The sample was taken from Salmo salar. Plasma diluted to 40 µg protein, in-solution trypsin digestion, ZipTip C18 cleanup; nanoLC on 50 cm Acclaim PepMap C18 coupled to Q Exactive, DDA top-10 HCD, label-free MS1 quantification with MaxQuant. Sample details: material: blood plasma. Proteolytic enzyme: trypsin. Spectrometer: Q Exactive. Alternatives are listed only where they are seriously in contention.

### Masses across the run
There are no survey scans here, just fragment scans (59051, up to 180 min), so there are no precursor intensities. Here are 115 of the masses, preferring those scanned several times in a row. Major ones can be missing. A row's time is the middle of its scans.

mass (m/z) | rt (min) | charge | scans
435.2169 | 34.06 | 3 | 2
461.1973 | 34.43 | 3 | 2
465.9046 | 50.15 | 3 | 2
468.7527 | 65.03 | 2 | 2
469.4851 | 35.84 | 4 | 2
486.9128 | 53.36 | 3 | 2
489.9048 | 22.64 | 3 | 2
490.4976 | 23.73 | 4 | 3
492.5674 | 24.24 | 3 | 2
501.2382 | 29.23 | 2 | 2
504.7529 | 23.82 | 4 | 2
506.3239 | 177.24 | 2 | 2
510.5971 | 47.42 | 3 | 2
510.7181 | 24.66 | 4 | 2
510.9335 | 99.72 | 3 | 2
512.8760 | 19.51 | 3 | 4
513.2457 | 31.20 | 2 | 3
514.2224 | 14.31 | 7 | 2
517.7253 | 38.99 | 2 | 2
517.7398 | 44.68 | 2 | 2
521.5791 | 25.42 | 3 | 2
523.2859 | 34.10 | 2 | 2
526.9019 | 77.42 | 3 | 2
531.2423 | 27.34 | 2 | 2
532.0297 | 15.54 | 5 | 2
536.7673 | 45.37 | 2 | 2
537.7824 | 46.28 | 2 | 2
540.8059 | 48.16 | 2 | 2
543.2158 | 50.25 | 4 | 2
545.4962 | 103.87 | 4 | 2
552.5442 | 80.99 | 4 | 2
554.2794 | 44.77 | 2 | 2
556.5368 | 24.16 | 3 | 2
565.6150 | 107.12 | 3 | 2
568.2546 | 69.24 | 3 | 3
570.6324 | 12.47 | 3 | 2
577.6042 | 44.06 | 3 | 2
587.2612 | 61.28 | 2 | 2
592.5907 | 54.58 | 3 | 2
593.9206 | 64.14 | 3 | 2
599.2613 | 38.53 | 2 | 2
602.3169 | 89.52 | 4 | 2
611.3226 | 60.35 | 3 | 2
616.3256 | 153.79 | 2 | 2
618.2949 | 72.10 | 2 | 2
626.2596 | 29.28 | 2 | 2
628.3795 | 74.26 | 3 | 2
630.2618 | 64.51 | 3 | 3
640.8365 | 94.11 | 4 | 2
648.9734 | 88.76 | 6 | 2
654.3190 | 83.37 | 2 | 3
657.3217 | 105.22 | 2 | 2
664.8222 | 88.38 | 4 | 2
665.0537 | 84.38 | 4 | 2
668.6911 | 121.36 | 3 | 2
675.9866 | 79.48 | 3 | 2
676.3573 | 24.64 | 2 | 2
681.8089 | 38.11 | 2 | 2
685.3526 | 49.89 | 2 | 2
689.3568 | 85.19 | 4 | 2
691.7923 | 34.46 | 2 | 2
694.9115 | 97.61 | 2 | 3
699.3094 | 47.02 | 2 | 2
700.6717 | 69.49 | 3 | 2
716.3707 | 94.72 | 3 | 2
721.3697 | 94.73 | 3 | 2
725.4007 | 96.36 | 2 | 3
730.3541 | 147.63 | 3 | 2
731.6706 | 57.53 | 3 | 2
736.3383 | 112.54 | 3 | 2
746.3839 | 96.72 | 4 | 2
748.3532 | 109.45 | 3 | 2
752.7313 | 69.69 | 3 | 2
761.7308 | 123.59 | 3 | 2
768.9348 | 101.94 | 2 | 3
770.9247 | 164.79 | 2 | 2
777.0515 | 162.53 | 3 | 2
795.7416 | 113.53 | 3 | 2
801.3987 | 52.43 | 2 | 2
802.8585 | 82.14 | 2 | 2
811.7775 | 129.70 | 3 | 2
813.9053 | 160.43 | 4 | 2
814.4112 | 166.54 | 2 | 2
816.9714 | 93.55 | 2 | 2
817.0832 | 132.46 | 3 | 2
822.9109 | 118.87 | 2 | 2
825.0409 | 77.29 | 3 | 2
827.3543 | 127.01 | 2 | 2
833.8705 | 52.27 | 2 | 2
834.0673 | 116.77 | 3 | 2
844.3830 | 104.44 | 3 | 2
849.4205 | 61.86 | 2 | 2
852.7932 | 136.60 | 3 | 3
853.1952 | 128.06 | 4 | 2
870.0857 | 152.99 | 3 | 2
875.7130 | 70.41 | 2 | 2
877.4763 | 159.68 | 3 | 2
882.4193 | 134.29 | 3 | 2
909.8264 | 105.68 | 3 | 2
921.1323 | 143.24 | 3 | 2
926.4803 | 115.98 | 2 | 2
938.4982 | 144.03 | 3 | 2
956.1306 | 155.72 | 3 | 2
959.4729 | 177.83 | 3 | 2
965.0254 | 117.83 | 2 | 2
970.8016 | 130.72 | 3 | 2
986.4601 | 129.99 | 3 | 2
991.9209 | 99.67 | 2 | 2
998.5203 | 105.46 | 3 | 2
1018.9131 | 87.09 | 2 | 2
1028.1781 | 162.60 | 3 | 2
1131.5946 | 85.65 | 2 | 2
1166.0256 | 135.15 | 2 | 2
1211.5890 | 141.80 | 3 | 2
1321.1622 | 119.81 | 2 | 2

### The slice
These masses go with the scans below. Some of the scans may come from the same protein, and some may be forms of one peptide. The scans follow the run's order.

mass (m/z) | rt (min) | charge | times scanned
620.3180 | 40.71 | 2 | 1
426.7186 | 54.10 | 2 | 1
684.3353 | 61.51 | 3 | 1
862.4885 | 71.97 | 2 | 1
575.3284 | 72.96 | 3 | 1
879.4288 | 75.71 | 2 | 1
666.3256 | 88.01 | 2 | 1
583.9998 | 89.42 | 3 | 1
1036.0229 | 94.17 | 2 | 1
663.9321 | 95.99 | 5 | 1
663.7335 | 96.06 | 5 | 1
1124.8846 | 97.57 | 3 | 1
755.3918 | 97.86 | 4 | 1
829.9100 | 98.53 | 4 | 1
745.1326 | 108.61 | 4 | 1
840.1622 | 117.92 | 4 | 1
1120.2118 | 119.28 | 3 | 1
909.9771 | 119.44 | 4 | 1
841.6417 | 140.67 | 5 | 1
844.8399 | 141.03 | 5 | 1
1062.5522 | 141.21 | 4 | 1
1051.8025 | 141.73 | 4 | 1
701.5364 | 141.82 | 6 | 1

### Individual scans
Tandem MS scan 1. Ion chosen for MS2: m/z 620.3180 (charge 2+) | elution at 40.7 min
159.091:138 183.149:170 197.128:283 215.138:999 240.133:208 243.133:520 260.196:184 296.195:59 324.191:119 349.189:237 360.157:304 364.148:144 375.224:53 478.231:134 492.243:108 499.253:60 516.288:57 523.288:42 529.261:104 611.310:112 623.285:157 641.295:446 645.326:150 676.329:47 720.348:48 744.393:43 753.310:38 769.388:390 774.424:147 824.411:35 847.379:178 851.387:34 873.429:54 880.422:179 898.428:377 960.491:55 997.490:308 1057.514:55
What it could be: {"ELVEKYEAMK": "near certain"}
Annotation: 215.138: a2 | 243.133: b2 | 324.191: b3-H2O | 349.189: y3 | 364.148: internal-YEA | 478.231: y4 | 492.243: internal-KYEA | 499.253: y8^2 | 611.310: p-H2O^2 | 623.285: y5-H2O | 641.295: y5 | 744.393: b6-H2O | 769.388: y6 | 873.429: b7-H2O | 880.422: y7-H2O | 898.428: y7 | 997.490: y8

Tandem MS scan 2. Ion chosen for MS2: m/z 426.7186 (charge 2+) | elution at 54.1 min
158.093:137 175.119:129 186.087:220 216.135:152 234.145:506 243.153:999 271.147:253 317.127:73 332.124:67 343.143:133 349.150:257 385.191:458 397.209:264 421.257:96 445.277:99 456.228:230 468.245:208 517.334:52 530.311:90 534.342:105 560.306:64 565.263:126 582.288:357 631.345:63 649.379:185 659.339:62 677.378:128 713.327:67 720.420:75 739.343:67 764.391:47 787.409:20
What it could be: {"(+26.02)-LMNAYSK": "very likely"}
Annotation: 158.093: internal-NA-CO | 186.087: internal-NA | 216.135: y2-H2O | 234.145: y2 | 243.153: a2 | 271.147: b2 | 317.127: internal-MNA | 349.150: internal-NAY | 385.191: b3 | 397.209: y3 | 456.228: b4 | 468.245: y4 | 565.263: y5-NH3 | 582.288: y5 | 713.327: y6

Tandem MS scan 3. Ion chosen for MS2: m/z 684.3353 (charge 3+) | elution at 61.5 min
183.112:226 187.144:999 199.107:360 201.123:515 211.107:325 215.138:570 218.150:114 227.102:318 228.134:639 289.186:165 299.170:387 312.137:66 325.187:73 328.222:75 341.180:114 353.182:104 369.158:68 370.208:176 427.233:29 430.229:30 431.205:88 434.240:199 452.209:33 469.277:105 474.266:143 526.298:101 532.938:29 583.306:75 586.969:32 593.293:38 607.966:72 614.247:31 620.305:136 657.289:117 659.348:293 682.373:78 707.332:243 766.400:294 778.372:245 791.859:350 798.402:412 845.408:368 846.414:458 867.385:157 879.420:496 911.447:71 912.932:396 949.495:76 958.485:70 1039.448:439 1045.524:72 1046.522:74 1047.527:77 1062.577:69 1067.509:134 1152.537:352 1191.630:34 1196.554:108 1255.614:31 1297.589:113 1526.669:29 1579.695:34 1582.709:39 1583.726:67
What it could be: {"VQAAVGPMTESLGEGQGQAAK + a sodium ion in place of a proton (+21.982 Da) (site open)": "very likely"}
Annotation: 201.123: y2-NH3 | 211.107: b2-NH3 | 218.150: y2 | 228.134: b2 | 289.186: y3 | 299.170: b3 | 325.187: internal-AVGP | 353.182: b4-NH3 | 370.208: b4 | 469.277: b5 | 474.266: y5 | 526.298: b6 | 659.348: y7 | 791.859: y16^2 | 845.408: y9 | 958.485: y10 | 1045.524: y11 | 1046.522: y11 M+1 | 1047.527: y11 M+2 | 1196.554: y12 | 1297.589: y13 | 1582.709: y16 | 1583.726: y16 M+1

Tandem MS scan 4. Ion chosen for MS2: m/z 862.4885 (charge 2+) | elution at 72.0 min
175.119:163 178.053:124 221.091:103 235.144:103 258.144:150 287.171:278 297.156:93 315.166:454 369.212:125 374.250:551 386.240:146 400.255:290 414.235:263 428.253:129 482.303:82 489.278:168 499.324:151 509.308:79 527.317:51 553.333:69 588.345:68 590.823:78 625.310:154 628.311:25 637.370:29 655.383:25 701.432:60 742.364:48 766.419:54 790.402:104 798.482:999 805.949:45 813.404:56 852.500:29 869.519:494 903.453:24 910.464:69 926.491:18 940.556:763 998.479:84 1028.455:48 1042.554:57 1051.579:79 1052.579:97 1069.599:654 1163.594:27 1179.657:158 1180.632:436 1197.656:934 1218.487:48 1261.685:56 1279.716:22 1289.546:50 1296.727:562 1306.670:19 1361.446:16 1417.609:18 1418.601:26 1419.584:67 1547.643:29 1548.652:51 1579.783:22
What it could be: {"IGSGLVQEAAPLVDKAR": "near certain"}
Annotation: 175.119: y1 | 258.144: b3 | 287.171: a4 | 297.156: b4-H2O | 315.166: b4 | 374.250: y3 | 400.255: a5 | 414.235: internal-VDKA | 428.253: b5 | 489.278: y4 | 499.324: a6 | 509.308: b6-H2O | 527.317: b6 | 553.333: internal-PLVDK | 588.345: y5 | 590.823: y11-NH3^2 | 637.370: b7-H2O | 655.383: b7 | 701.432: y6 | 798.482: y7 | 805.949: y16^2 | 852.500: y8-NH3 | 869.519: y8 | 926.491: b10 | 940.556: y9 | 1051.579: y10-H2O | 1052.579: y10-NH3 | 1069.599: y10 | 1180.632: y11-NH3 | 1197.656: y11 | 1296.727: y12

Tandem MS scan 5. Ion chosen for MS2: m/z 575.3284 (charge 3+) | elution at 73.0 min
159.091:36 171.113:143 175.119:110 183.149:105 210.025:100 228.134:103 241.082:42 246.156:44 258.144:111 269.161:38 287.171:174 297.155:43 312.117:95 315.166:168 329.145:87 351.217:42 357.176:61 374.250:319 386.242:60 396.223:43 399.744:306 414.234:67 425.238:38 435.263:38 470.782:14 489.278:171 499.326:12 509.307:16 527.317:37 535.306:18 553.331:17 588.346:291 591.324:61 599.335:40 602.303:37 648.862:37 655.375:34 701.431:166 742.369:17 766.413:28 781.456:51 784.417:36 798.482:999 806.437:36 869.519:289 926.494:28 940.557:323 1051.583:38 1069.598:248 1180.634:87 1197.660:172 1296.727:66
Same neutral mass as scan 4, in a different charge state. Recurring here: that scan's y5, y6, y7, y8, y9, y10, y11 and y12.
What it could be: {"IGSGLVQEAAPLVDKAR": "near certain"}
Annotation: 171.113: b2 | 175.119: y1 | 228.134: internal-VQ | 246.156: y2 | 258.144: b3 | 287.171: a4 | 297.155: b4-H2O | 315.166: b4 | 329.145: internal-QEA | 351.217: y6^2 | 357.176: internal-VQE | 374.250: y3 | 399.744: y7^2 | 414.234: internal-VDKA | 425.238: internal-PLVD | 435.263: y8^2 | 470.782: y9^2 | 489.278: y4 | 499.326: a6 | 509.307: b6-H2O | 527.317: b6 | 535.306: y10^2 | 553.331: internal-PLVDK | 588.346: y5 | 599.335: y11^2 | 648.862: y12^2 | 655.375: b7 | 701.431: y6 | 766.413: b8-H2O | 781.456: y7-NH3 | 784.417: b8 | 798.482: y7 | 869.519: y8 | 926.494: b10 | 940.557: y9 | 1051.583: y10-H2O | 1069.598: y10 | 1180.634: y11-NH3 | 1197.660: y11 | 1296.727: y12

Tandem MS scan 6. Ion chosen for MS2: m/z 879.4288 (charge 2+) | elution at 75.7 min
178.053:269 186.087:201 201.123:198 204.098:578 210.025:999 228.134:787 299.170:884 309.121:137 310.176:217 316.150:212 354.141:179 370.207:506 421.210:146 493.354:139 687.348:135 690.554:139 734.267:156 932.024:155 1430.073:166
What it could be: {"VQAAVGPMTESLGQGQGQ": "very likely"}
Annotation: 186.087: y2-H2O | 201.123: internal-SL | 204.098: y2 | 228.134: b2 | 299.170: b3 | 370.207: b4 | 687.348: y7

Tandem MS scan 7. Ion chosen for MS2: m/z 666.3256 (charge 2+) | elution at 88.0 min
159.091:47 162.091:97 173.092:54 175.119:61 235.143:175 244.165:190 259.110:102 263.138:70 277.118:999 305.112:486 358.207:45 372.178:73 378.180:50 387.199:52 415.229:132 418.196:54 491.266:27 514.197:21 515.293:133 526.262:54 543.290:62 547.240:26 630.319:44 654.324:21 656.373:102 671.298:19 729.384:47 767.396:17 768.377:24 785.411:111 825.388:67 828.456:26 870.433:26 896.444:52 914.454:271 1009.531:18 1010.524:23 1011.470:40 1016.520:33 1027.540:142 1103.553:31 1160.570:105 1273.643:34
What it could be: {"(+26.02)-DYIEELQGNPK": "very likely"}
Annotation: 244.165: y2 | 277.118: a2 | 305.112: b2 | 358.207: y3 | 372.178: internal-IEE | 415.229: y4 | 418.196: b3 | 526.262: y5-NH3 | 543.290: y5 | 547.240: b4 | 656.373: y6 | 767.396: y7-H2O | 785.411: y7 | 896.444: y8-H2O | 914.454: y8 | 1009.531: y9-H2O | 1010.524: y9-NH3 | 1027.540: y9

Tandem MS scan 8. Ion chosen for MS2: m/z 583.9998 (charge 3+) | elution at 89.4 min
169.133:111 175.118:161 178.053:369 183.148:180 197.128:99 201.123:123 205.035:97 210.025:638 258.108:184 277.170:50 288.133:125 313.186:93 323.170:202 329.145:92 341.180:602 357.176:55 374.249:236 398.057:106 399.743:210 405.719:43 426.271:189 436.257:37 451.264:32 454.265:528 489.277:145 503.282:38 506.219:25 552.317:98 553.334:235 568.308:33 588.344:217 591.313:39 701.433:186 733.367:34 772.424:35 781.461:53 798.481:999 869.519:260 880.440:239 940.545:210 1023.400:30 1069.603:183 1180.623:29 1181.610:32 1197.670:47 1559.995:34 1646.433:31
Against scan 5, this peptide measures about 26.01 Da heavier. The peaks in common include scan 5's y5, y6, y7, y7^2, y8, y9, y10 and y11. Moved by the same mass: scan 5's b2 to 197.128, b4 to 341.180, b6 to 553.334.
What it could be: {"(+26.02)-IGSGLVQEAAPLVDKAR": "very likely"}
Annotation: 169.133: a2 | 175.118: y1 | 197.128: b2 | 258.108: internal-QE | 313.186: a4 | 323.170: b4-H2O | 329.145: internal-QEA | 341.180: b4 | 357.176: internal-VQE | 374.249: y3 | 399.743: y7^2 | 426.271: a5 | 436.257: b5-H2O | 454.265: b5 | 489.277: y4 | 553.334: b6 | 588.344: y5 | 701.433: y6 | 781.461: y7-NH3 | 798.481: y7 | 869.519: y8 | 940.545: y9 | 1069.603: y10 | 1180.623: y11-NH3 | 1197.670: y11

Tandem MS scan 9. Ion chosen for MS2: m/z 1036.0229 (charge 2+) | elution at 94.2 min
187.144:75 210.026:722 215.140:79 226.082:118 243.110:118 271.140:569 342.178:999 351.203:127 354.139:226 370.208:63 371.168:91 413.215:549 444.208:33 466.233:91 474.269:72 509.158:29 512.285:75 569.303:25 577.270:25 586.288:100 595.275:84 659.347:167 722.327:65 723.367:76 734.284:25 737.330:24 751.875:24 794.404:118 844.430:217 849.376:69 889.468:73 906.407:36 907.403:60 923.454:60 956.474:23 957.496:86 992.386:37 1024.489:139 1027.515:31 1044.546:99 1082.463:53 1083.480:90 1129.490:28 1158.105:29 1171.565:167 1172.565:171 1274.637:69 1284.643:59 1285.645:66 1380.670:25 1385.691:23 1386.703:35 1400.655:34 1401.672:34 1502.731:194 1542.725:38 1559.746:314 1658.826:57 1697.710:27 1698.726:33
What it could be: {"(+43.01)-VQAAVGPMTESLGQGQGQAAK": "very likely"}
Annotation: 243.110: internal-GQG | 271.140: b2 | 342.178: b3 | 370.208: internal-QAAV | 371.168: internal-GQGQ | 413.215: b4 | 474.269: y5 | 512.285: b5 | 569.303: b6 | 659.347: y7 | 751.875: y15^2 | 844.430: y9 | 956.474: y20-NH3^2 | 1027.515: p-NH3^2 | 1044.546: y11 | 1274.637: y13 | 1284.643: b13 | 1285.645: b13 M+1 | 1502.731: y15 | 1542.725: y16-NH3 | 1559.746: y16 | 1658.826: y17

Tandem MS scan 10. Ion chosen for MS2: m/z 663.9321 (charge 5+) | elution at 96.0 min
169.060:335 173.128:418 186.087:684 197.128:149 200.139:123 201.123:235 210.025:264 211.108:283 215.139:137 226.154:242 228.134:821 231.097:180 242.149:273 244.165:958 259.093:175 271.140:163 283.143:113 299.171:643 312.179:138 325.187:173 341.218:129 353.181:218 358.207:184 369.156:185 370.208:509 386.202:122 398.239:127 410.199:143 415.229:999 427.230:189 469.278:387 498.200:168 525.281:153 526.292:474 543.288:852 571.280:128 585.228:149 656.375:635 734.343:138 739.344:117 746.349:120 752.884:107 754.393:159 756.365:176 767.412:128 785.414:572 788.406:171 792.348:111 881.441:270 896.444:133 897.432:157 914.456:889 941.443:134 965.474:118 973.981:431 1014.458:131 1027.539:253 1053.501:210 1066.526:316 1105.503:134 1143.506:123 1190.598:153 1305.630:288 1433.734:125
Against scan 3, this peptide measures about 1264.64 Da heavier. Shared peaks include scan 3's b2, b3, b4, b5 and b6.
What it could be: {"VQAAVGPMTESLGEGQGQAAKDYIEELQGNPK": "very likely", "VQAAVGPMTESLGQGQGQAAKDYIEELQGNPK with an M+1 precursor": "long shot"}
Annotation, taking the likeliest candidate: 173.128: internal-SL-CO | 186.087: internal-GQ | 200.139: a2 | 201.123: internal-SL | 211.108: b2-NH3 | 226.154: y2-H2O | 228.134: b2 | 231.097: internal-TE | 242.149: internal-LQ | 244.165: y2 | 259.093: internal-EE | 271.140: internal-QAA | 299.171: b3 | 325.187: internal-AVGP | 353.181: b4-NH3 | 358.207: y3 | 370.208: b4 | 386.202: internal-AAKD | 415.229: y4 | 469.278: b5 | 526.292: b6 | 543.288: y5 | 656.375: y6 | 752.884: y13^2 | 754.393: b8 | 785.414: y7 | 788.406: y14^2 | 896.444: y8-H2O | 897.432: y8-NH3 | 914.456: y8 | 1027.539: y9 | 1053.501: b11-H2O | 1190.598: y10 | 1305.630: y11 | 1433.734: y12

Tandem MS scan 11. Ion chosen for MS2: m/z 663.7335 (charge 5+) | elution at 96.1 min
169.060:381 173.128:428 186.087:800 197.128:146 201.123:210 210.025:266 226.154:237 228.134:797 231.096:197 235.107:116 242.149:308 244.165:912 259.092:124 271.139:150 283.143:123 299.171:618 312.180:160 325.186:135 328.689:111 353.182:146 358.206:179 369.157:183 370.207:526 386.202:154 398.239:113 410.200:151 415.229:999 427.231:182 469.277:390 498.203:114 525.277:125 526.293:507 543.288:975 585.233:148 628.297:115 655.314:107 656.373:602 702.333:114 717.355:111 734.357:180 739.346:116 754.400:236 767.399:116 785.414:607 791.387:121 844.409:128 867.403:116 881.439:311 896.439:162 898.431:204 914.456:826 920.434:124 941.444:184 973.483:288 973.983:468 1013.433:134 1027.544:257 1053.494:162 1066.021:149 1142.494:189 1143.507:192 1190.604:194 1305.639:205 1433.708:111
Against scan 6, this peptide measures about 1556.79 Da heavier. The peaks in common include that scan's b2, b3 and b4.
What it could be: {"VQAAVGPMTESLGQGQGQAAKDYIEELQGNPK": "near certain"}
Annotation: 173.128: internal-SL-CO | 186.087: internal-GQ | 201.123: internal-SL | 226.154: y2-H2O | 228.134: b2 | 231.096: internal-TE | 242.149: internal-LQ | 244.165: y2 | 259.092: internal-EE | 271.139: internal-QAA | 299.171: b3 | 325.186: internal-AVGP | 328.689: y6^2 | 353.182: b4-NH3 | 358.206: y3 | 370.207: b4 | 386.202: internal-SLGQ | 415.229: y4 | 469.277: b5 | 526.293: b6 | 543.288: y5 | 656.373: y6 | 767.399: y7-H2O | 785.414: y7 | 896.439: y8-H2O | 914.456: y8 | 973.483: y18^2 | 973.983: y18^2 M+1 | 1027.544: y9 | 1053.494: b11-H2O | 1066.021: y20^2 | 1190.604: y10 | 1305.639: y11

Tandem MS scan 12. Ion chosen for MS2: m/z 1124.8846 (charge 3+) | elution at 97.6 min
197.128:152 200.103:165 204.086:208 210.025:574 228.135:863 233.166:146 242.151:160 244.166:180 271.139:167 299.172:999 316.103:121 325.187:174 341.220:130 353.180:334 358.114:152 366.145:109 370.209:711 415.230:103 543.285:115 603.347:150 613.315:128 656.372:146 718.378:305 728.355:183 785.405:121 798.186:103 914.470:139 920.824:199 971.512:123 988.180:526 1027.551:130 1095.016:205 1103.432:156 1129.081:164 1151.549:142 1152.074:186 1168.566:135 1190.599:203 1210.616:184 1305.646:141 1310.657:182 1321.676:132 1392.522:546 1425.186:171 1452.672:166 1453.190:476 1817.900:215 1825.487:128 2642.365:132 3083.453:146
Compared with scan 10, the neutral mass is about 57.01 Da heavier. Recurring here: scan 10's y4, y5, y6, y7, y8, y9, y10 and y11.
What it could be: {"VQAAVGPMTESLGEGQGQAAK(+57.02)DYIEELQGNPK": "likely"}
Annotation: 200.103: internal-QA | 228.135: b2 | 242.151: internal-LQ | 244.166: y2 | 271.139: internal-QAA | 299.172: b3 | 325.187: internal-AVGP | 353.180: b4-NH3 | 370.209: b4 | 415.230: y4 | 543.285: y5 | 656.372: y6 | 785.405: y7 | 914.470: y8 | 1027.551: y9 | 1095.016: y20^2 | 1151.549: y21^2 | 1190.599: y10 | 1305.646: y11 | 1452.672: y27^2 | 1817.900: y16

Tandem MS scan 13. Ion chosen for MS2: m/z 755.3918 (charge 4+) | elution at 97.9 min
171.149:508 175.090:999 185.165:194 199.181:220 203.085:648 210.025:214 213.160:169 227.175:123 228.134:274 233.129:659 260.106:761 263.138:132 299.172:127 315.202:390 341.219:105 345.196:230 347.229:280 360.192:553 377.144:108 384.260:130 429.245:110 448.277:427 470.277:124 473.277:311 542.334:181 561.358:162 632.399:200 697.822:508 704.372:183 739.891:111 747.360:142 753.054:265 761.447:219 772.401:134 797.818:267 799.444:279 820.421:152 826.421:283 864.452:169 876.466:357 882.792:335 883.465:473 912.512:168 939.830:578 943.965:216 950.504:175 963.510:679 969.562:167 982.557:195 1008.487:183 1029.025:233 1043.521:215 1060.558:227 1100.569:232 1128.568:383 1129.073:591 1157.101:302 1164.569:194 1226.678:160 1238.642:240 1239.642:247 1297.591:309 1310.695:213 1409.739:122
What it could be: {"MAGLGLYGHYVRPH(+57.02)VGTYLDEAITSIK": "long shot", "MAGLGLYGH(+57.02)YVRPHVGTYLDEAITSIK": "long shot"}
Annotation, taking the likeliest candidate: 175.090: a2 | 203.085: b2 | 228.134: internal-GLG | 260.106: b3 | 299.172: internal-AGLG | 341.219: internal-GLGL | 347.229: y3 | 448.277: y4 | 561.358: y5 | 632.399: y6 | 761.447: y7 | 876.466: y8 | 882.792: y23^3 | 883.465: b16^2 | 1157.101: y20^2 | 1238.642: y21^2 | 1310.695: y12 | 1409.739: y13

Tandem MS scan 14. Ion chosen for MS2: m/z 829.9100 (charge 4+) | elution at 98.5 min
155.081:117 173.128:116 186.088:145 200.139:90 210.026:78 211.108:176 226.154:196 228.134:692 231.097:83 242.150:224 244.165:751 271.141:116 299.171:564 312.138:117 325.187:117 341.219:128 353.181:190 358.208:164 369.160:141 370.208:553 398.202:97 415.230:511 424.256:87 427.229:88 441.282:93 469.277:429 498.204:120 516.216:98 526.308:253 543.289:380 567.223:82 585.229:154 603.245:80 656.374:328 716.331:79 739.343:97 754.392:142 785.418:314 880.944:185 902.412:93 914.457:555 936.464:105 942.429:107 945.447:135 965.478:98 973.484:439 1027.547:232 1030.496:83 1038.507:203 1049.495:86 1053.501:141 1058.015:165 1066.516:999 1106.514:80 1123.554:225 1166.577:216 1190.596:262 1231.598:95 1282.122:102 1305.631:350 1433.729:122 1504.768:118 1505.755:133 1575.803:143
What it could be: {"VQAAVGPMTESLGEGQGQAAKDYIEELQGNPK with an M+1 precursor": "very likely"}
Annotation: 155.081: internal-GP | 186.088: internal-GQ | 200.139: a2 | 211.108: b2-NH3 | 226.154: y2-H2O | 228.134: b2 | 231.097: internal-TE | 242.150: internal-LQ | 244.165: y2 | 271.141: internal-QAA | 299.171: b3 | 325.187: internal-AVGP | 353.181: b4-NH3 | 358.208: y3 | 370.208: b4 | 398.202: y4-NH3 | 415.230: y4 | 441.282: a5 | 469.277: b5 | 543.289: y5 | 656.374: y6 | 754.392: b8 | 785.418: y7 | 880.944: y16^2 | 914.457: y8 | 936.464: y17-NH3^2 | 973.484: y18^2 | 1027.547: y9 | 1053.501: b11-H2O | 1066.516: y20^2 | 1166.577: y22^2 | 1190.596: y10 | 1305.631: y11 | 1433.729: y12 | 1504.768: y13 | 1575.803: y14

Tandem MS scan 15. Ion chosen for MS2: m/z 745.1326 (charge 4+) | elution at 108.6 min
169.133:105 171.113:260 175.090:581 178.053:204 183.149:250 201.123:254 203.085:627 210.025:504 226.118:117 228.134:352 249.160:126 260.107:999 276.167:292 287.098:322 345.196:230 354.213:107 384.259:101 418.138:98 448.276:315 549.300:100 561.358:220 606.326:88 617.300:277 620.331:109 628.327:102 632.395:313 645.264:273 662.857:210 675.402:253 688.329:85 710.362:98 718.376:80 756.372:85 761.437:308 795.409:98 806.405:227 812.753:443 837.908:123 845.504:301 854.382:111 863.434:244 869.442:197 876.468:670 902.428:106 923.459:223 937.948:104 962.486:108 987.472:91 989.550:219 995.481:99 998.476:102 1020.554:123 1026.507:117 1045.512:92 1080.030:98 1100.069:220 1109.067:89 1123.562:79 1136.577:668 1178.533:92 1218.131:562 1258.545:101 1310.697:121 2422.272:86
What it could be: {"MAGLGLYGHYVRPH(+15.99)VGTYLDEAITSIK": "long shot", "MAGLGLYGH(+15.99)YVRPHVGTYLDEAITSIK": "long shot", "MAGLGLYGHYVRP(+15.99)HVGTYLDEAITSIK": "long shot"}
Annotation, taking the likeliest candidate: 171.113: internal-GL | 175.090: a2 | 201.123: internal-SI | 203.085: b2 | 228.134: internal-GLG | 260.107: b3 | 448.276: y4 | 561.358: y5 | 632.395: y6 | 761.437: y7 | 806.405: b22^3 | 876.468: y8 | 989.550: y9 | 1045.512: b10-H2O | 1109.067: b20^2 | 1136.577: y20^2 | 1218.131: y21^2 | 1310.697: y12

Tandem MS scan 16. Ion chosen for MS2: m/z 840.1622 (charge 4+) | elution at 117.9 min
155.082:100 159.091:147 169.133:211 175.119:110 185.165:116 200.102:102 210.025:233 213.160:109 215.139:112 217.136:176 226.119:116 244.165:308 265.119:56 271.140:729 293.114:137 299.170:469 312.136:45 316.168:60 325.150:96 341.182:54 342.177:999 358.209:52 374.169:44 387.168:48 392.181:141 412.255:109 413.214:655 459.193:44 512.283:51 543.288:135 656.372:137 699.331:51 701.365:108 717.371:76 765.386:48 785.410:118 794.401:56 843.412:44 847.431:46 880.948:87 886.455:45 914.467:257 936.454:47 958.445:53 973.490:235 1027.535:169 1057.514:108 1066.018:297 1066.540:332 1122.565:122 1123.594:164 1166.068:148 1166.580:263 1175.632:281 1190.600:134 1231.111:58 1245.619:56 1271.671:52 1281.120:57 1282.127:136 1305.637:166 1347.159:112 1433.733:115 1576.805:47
Relative to scan 11, the neutral mass is about 42.99 Da heavier. Recurring here: scan 11's y6, y7, y8, y9, y10, y11, y18^2 and y20^2.
What it could be: {"(+43.01)-VQAAVGPMTESLGQGQGQAAKDYIEELQGNPK": "very likely"}
Annotation: 155.082: internal-GP | 200.102: internal-QA | 244.165: y2 | 271.140: b2 | 299.170: internal-LGQ | 325.150: b3-NH3 | 341.182: y3-NH3 | 342.177: b3 | 358.209: y3 | 387.168: internal-GPMT | 392.181: internal-DYI | 413.214: b4 | 459.193: internal-PMTE | 512.283: b5 | 543.288: y5 | 656.372: y6 | 717.371: y12^2 | 785.410: y7 | 843.412: y15-H2O^2 | 880.948: y16^2 | 914.467: y8 | 936.454: y17-NH3^2 | 973.490: y18^2 | 1027.535: y9 | 1057.514: y20-NH3^2 | 1066.018: y20^2 | 1122.565: y21^2 | 1166.068: b23^2 | 1166.580: b23^2 M+1 | 1190.600: y10 | 1281.120: y24^2 | 1305.637: y11 | 1433.733: y12

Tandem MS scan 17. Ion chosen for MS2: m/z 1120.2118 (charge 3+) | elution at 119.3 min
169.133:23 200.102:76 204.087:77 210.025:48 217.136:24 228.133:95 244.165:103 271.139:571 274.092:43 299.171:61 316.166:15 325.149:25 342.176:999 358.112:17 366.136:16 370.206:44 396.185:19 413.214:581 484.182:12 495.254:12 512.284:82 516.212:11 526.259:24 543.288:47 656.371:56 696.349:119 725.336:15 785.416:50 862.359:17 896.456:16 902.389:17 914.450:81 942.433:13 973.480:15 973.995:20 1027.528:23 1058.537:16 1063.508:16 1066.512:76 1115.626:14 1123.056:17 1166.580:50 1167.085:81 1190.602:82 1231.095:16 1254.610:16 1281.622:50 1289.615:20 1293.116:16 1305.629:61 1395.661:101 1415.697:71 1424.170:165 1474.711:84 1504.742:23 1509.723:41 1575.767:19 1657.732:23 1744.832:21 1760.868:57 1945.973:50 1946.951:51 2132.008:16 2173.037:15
Relative to scan 10, this peptide measures about 42.99 Da heavier. Shared peaks include scan 10's y2, y5, y6, y7, y8, y9, y10 and y11.
What it could be: {"(+43.01)-VQAAVGPMTESLGEGQGQAAKDYIEELQGNPK": "very likely"}
Annotation: 200.102: internal-QA | 228.133: internal-AVG | 244.165: y2 | 271.139: b2 | 299.171: internal-LQG | 325.149: b3-NH3 | 342.176: b3 | 370.206: internal-QAAV | 396.185: b4-NH3 | 413.214: b4 | 495.254: b5-NH3 | 512.284: b5 | 526.259: y5-NH3 | 543.288: y5 | 656.371: y6 | 785.416: y7 | 896.456: y8-H2O | 914.450: y8 | 973.480: y18^2 | 1027.528: y9 | 1066.512: y20^2 | 1123.056: y21^2 | 1166.580: y22^2 | 1167.085: y22^2 M+1 | 1190.602: y10 | 1231.095: y23^2 | 1281.622: y24^2 | 1305.629: y11 | 1395.661: y26^2 | 1415.697: y12-H2O | 1424.170: y27^2 | 1504.742: y13 | 1760.868: y16 | 1945.973: y18 | 2132.008: y20

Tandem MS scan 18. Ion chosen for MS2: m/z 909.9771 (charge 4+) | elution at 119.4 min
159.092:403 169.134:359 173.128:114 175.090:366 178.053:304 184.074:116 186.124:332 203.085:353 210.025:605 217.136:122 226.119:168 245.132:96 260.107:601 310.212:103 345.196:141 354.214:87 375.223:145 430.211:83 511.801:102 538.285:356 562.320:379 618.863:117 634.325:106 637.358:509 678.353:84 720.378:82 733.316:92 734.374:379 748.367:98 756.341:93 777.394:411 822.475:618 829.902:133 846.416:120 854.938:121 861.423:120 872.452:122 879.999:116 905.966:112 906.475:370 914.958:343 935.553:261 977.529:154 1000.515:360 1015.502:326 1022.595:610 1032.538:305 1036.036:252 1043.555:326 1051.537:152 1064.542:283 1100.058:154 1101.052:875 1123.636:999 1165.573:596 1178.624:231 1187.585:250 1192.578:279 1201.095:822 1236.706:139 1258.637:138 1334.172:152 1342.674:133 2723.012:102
What it could be: {"MAGLGLYGHYVRPHVGTYLDEAITSIK(+57.02)VYLDK": "toss-up"}
Annotation: 175.090: a2 | 203.085: b2 | 260.107: b3 | 375.223: y3 | 430.211: b5 | 511.801: y8^2 | 538.285: y4 | 562.320: y9^2 | 618.863: y10^2 | 637.358: y5 | 734.374: b20^3 | 777.394: b21^3 | 822.475: y6 | 846.416: b16-NH3^2 | 854.938: b16^2 | 872.452: b24^3 | 905.966: y15-NH3^2 | 935.553: y7 | 1022.595: y8 | 1043.555: b19^2 | 1101.052: b20^2 | 1123.636: y9 | 1165.573: b21^2 | 1192.578: b22-NH3^2 | 1201.095: b22^2 | 1236.706: y10 | 1342.674: b25-H2O^2

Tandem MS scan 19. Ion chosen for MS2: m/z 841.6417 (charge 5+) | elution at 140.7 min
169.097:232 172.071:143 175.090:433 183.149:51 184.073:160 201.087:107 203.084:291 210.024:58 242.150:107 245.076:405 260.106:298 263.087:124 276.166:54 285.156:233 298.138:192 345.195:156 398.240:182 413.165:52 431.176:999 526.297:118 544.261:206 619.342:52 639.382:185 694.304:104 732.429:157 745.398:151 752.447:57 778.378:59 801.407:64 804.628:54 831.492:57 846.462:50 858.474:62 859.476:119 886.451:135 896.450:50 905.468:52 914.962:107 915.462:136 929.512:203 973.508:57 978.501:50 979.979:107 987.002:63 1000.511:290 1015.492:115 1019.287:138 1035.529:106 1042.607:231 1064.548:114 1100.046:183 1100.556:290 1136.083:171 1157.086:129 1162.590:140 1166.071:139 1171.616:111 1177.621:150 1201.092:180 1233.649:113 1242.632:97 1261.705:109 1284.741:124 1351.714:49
What it could be: {"MAGLGLYGHYVRPHVGTYLDEAITSIKVYLDKVLPAED": "very likely"}
Annotation: 175.090: a2 | 203.084: b2 | 242.150: internal-AGL | 245.076: y2-H2O | 260.106: b3 | 263.087: y2 | 298.138: internal-PAE | 413.165: y4-H2O | 431.176: y4 | 544.261: y5 | 886.451: y8 | 896.450: b17-H2O^2 | 905.468: b17^2 | 929.512: y17-NH3^2 | 987.002: b18^2 | 1201.092: b22^2

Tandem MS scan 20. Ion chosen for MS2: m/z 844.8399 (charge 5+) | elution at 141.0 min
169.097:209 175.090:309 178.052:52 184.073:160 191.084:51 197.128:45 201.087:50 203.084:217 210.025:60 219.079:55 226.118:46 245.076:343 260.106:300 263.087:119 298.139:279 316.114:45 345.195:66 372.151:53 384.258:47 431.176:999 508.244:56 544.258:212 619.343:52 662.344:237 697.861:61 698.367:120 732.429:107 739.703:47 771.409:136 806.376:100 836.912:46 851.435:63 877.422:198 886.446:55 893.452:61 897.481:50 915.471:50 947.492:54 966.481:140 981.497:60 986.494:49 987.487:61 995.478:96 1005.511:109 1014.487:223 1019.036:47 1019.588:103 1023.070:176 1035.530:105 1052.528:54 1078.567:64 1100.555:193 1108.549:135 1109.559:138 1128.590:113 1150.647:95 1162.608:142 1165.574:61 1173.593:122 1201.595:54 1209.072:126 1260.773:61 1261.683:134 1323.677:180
Against scan 19, the neutral mass is about 15.99 Da heavier. The peaks in common include scan 19's y2, y4, y5 and y8. Shifted by that mass, divided by the ion's charge: scan 19's b2 to 219.079, b22^2 to 1209.072.
What it could be: {"M(+15.99)AGLGLYGHYVRPHVGTYLDEAITSIKVYLDKVLPAED": "very likely"}
Annotation: 191.084: a2 | 219.079: b2 | 245.076: y2-H2O | 263.087: y2 | 298.139: internal-PAE | 316.114: y3-H2O | 431.176: y4 | 544.258: y5 | 739.703: b20^3 | 886.446: y8 | 986.494: b18-NH3^2 | 1100.555: b20-NH3^2 | 1162.608: y10 | 1173.593: b21^2 | 1209.072: b22^2 | 1261.683: y11

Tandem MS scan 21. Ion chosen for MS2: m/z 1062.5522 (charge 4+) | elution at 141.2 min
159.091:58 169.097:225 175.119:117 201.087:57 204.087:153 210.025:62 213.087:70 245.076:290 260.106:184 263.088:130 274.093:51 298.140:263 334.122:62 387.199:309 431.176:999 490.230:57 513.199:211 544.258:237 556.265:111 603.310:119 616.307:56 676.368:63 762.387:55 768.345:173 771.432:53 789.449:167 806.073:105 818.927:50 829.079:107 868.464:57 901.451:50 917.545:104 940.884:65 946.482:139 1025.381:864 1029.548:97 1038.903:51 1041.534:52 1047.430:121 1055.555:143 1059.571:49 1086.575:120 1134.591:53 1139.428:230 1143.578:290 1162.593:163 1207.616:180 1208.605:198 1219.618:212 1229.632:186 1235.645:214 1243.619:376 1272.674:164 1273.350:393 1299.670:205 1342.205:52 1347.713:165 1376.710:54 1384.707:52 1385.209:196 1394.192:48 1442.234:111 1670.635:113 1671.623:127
What it could be: {"MAGLGLYGHYVRPHVGTYLDEAITSIK(+43.01)VYLDKVLPAED": "long shot", "MAGLGLYGHYVRPHVGTYLDEAITSIKVYLDK(+43.01)VLPAED": "long shot"}
Annotation, taking the likeliest candidate: 245.076: y2-H2O | 260.106: b3 | 263.088: y2 | 298.140: internal-PAE | 334.122: y3 | 431.176: y4 | 544.258: y5 | 771.432: y7 | 901.451: b25^3 | 1162.593: b11 | 1219.618: y21^2 | 1235.645: y32^3 | 1273.350: y33^3 | 1299.670: b24-NH3^2

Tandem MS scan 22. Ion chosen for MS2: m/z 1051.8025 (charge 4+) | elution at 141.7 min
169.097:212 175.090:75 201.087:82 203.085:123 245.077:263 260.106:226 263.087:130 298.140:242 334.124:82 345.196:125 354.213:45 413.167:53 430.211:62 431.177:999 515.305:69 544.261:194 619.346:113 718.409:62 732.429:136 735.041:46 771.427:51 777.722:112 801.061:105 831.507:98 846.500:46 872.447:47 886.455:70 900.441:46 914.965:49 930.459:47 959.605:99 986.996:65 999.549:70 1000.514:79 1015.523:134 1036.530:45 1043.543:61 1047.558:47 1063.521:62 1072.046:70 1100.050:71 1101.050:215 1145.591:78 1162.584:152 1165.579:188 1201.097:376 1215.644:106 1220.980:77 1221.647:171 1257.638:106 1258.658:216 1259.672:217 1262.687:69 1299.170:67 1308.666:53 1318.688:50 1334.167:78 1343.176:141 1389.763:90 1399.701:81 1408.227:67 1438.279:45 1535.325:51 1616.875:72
Same neutral mass as scan 19, at another charge. The peaks in common include that scan's b2, b3, b18^2, b22^2, y2, y4, y5 and y8.
What it could be: {"MAGLGLYGHYVRPHVGTYLDEAITSIKVYLDKVLPAED": "near certain"}
Annotation: 169.097: internal-PA | 175.090: a2 | 201.087: internal-EA | 203.085: b2 | 245.077: y2-H2O | 260.106: b3 | 263.087: y2 | 298.140: internal-PAE | 334.124: y3 | 413.167: y4-H2O | 430.211: b5 | 431.177: y4 | 544.261: y5 | 771.427: y7 | 801.061: b22^3 | 872.447: b24^3 | 886.455: y8 | 900.441: b9 | 986.996: b18^2 | 999.549: y9 | 1043.543: b19^2 | 1047.558: p-NH3^4 | 1063.521: b10 | 1101.050: b20^2 | 1145.591: y10-NH3 | 1162.584: b11 | 1165.579: b21^2 | 1201.097: b22^2 | 1220.980: b33^3 | 1257.638: b23^2 | 1258.658: b34^3 | 1299.170: b24-H2O^2 | 1318.688: b12 | 1343.176: b25-NH3^2 | 1389.763: y12 | 1399.701: b26-NH3^2 | 1408.227: b26^2

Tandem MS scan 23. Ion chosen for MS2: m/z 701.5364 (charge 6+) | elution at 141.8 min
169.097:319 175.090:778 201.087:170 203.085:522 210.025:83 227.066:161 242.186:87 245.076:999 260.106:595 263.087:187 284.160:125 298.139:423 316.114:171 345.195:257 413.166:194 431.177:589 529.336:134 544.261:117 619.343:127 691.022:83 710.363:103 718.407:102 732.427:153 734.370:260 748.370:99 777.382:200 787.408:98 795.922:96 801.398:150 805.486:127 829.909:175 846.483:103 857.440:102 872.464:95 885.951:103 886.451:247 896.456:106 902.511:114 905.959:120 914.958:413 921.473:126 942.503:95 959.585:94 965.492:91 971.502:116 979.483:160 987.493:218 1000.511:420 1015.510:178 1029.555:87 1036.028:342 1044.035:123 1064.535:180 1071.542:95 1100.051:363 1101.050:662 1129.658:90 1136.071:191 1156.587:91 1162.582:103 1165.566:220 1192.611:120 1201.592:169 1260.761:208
Same neutral mass as scan 19, in a different charge state. The peaks in common include that scan's b2, b3, y2, y4, y5 and y8.
What it could be: {"MAGLGLYGHYVRPHVGTYLDEAITSIKVYLDKVLPAED": "very likely"}
Annotation: 169.097: internal-PA | 175.090: a2 | 201.087: internal-EA | 203.085: b2 | 242.186: internal-IK | 245.076: y2-H2O | 260.106: b3 | 263.087: y2 | 298.139: internal-PAE | 316.114: y3-H2O | 413.166: y4-H2O | 431.177: y4 | 544.261: y5 | 734.370: b20^3 | 777.382: b21^3 | 886.451: y8 | 896.456: b17-H2O^2 | 902.511: y16^2 | 1101.050: b20^2 | 1165.566: b21^2

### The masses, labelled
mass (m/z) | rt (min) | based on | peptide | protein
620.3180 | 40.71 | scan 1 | ELVEKYEAMK | Apolipoprotein A-II (A0A1S3RYP1)
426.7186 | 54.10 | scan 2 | (+26.02)-LMNAYSK | Apolipoprotein A-II (A0A1S3RYP1)
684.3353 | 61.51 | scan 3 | VQAAVGPMTESLGEGQGQAAK with a sodium ion in place of a proton (+21.982 Da) (unlocalised) | Apolipoprotein A-II (A0A1S3RYP1) (or a close relative)
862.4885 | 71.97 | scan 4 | IGSGLVQEAAPLVDKAR | Apolipoprotein A-II (A0A1S3RYP1)
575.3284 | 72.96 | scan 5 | IGSGLVQEAAPLVDKAR | Apolipoprotein A-II (A0A1S3RYP1)
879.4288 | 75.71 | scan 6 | VQAAVGPMTESLGQGQGQ | Apolipoprotein A-II (A0A1S3RYP1)
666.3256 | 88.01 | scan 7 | (+26.02)-DYIEELQGNPK | Apolipoprotein A-II (A0A1S3RYP1)
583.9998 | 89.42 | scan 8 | (+26.02)-IGSGLVQEAAPLVDKAR | Apolipoprotein A-II (A0A1S3RYP1)
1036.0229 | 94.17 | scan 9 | (+43.01)-VQAAVGPMTESLGQGQGQAAK | Apolipoprotein A-II (A0A1S3RYP1)
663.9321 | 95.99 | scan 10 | VQAAVGPMTESLGEGQGQAAKDYIEELQGNPK | Apolipoprotein A-II (A0A1S3RYP1) (or a close relative)
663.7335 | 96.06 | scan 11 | VQAAVGPMTESLGQGQGQAAKDYIEELQGNPK | Apolipoprotein A-II (A0A1S3RYP1)
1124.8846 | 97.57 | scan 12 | VQAAVGPMTESLGEGQGQAAK(+57.02)DYIEELQGNPK (uncertain) | Apolipoprotein A-II (A0A1S3RYP1) (or a close relative), if the peptide is right
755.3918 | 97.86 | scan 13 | MAGLGLYGHYVRPH(+57.02)VGTYLDEAITSIK (only a guess) | Apolipoprotein A-II (A0A1S3RYP1), if the peptide is right
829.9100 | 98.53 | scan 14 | VQAAVGPMTESLGEGQGQAAKDYIEELQGNPK with an M+1 precursor | Apolipoprotein A-II (A0A1S3RYP1) (or a close relative)
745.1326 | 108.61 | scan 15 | MAGLGLYGHYVRPH(+15.99)VGTYLDEAITSIK (only a guess) | Apolipoprotein A-II (A0A1S3RYP1), if the peptide is right
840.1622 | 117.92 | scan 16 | (+43.01)-VQAAVGPMTESLGQGQGQAAKDYIEELQGNPK | Apolipoprotein A-II (A0A1S3RYP1)
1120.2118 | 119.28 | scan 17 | (+43.01)-VQAAVGPMTESLGEGQGQAAKDYIEELQGNPK | Apolipoprotein A-II (A0A1S3RYP1) (or a close relative)
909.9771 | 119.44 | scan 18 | MAGLGLYGHYVRPHVGTYLDEAITSIK(+57.02)VYLDK (only a guess) | a variant or close relative of Apolipoprotein A-II (A0A1S3RYP1), if the peptide is right
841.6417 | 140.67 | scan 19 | MAGLGLYGHYVRPHVGTYLDEAITSIKVYLDKVLPAED | a variant or close relative of Apolipoprotein A-II (A0A1S3RYP1)
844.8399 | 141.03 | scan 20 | M(+15.99)AGLGLYGHYVRPHVGTYLDEAITSIKVYLDKVLPAED | a variant or close relative of Apolipoprotein A-II (A0A1S3RYP1)
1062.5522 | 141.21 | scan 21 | MAGLGLYGHYVRPHVGTYLDEAITSIK(+43.01)VYLDKVLPAED (only a guess) | a variant or close relative of Apolipoprotein A-II (A0A1S3RYP1), if the peptide is right
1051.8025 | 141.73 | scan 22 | MAGLGLYGHYVRPHVGTYLDEAITSIKVYLDKVLPAED | a variant or close relative of Apolipoprotein A-II (A0A1S3RYP1)
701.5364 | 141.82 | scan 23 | MAGLGLYGHYVRPHVGTYLDEAITSIKVYLDKVLPAED | a variant or close relative of Apolipoprotein A-II (A0A1S3RYP1)

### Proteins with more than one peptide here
- Scans 1, 2, 3, 4, 5, 6, 7, 8, 9, 10, 11, 14, 16, 17, 19, 20, 22 and 23: 10 peptides of Apolipoprotein A-II (LOC106605687, A0A1S3RYP1) or of its close relatives. Scans 12, 13, 15, 18 and 21 may belong here too.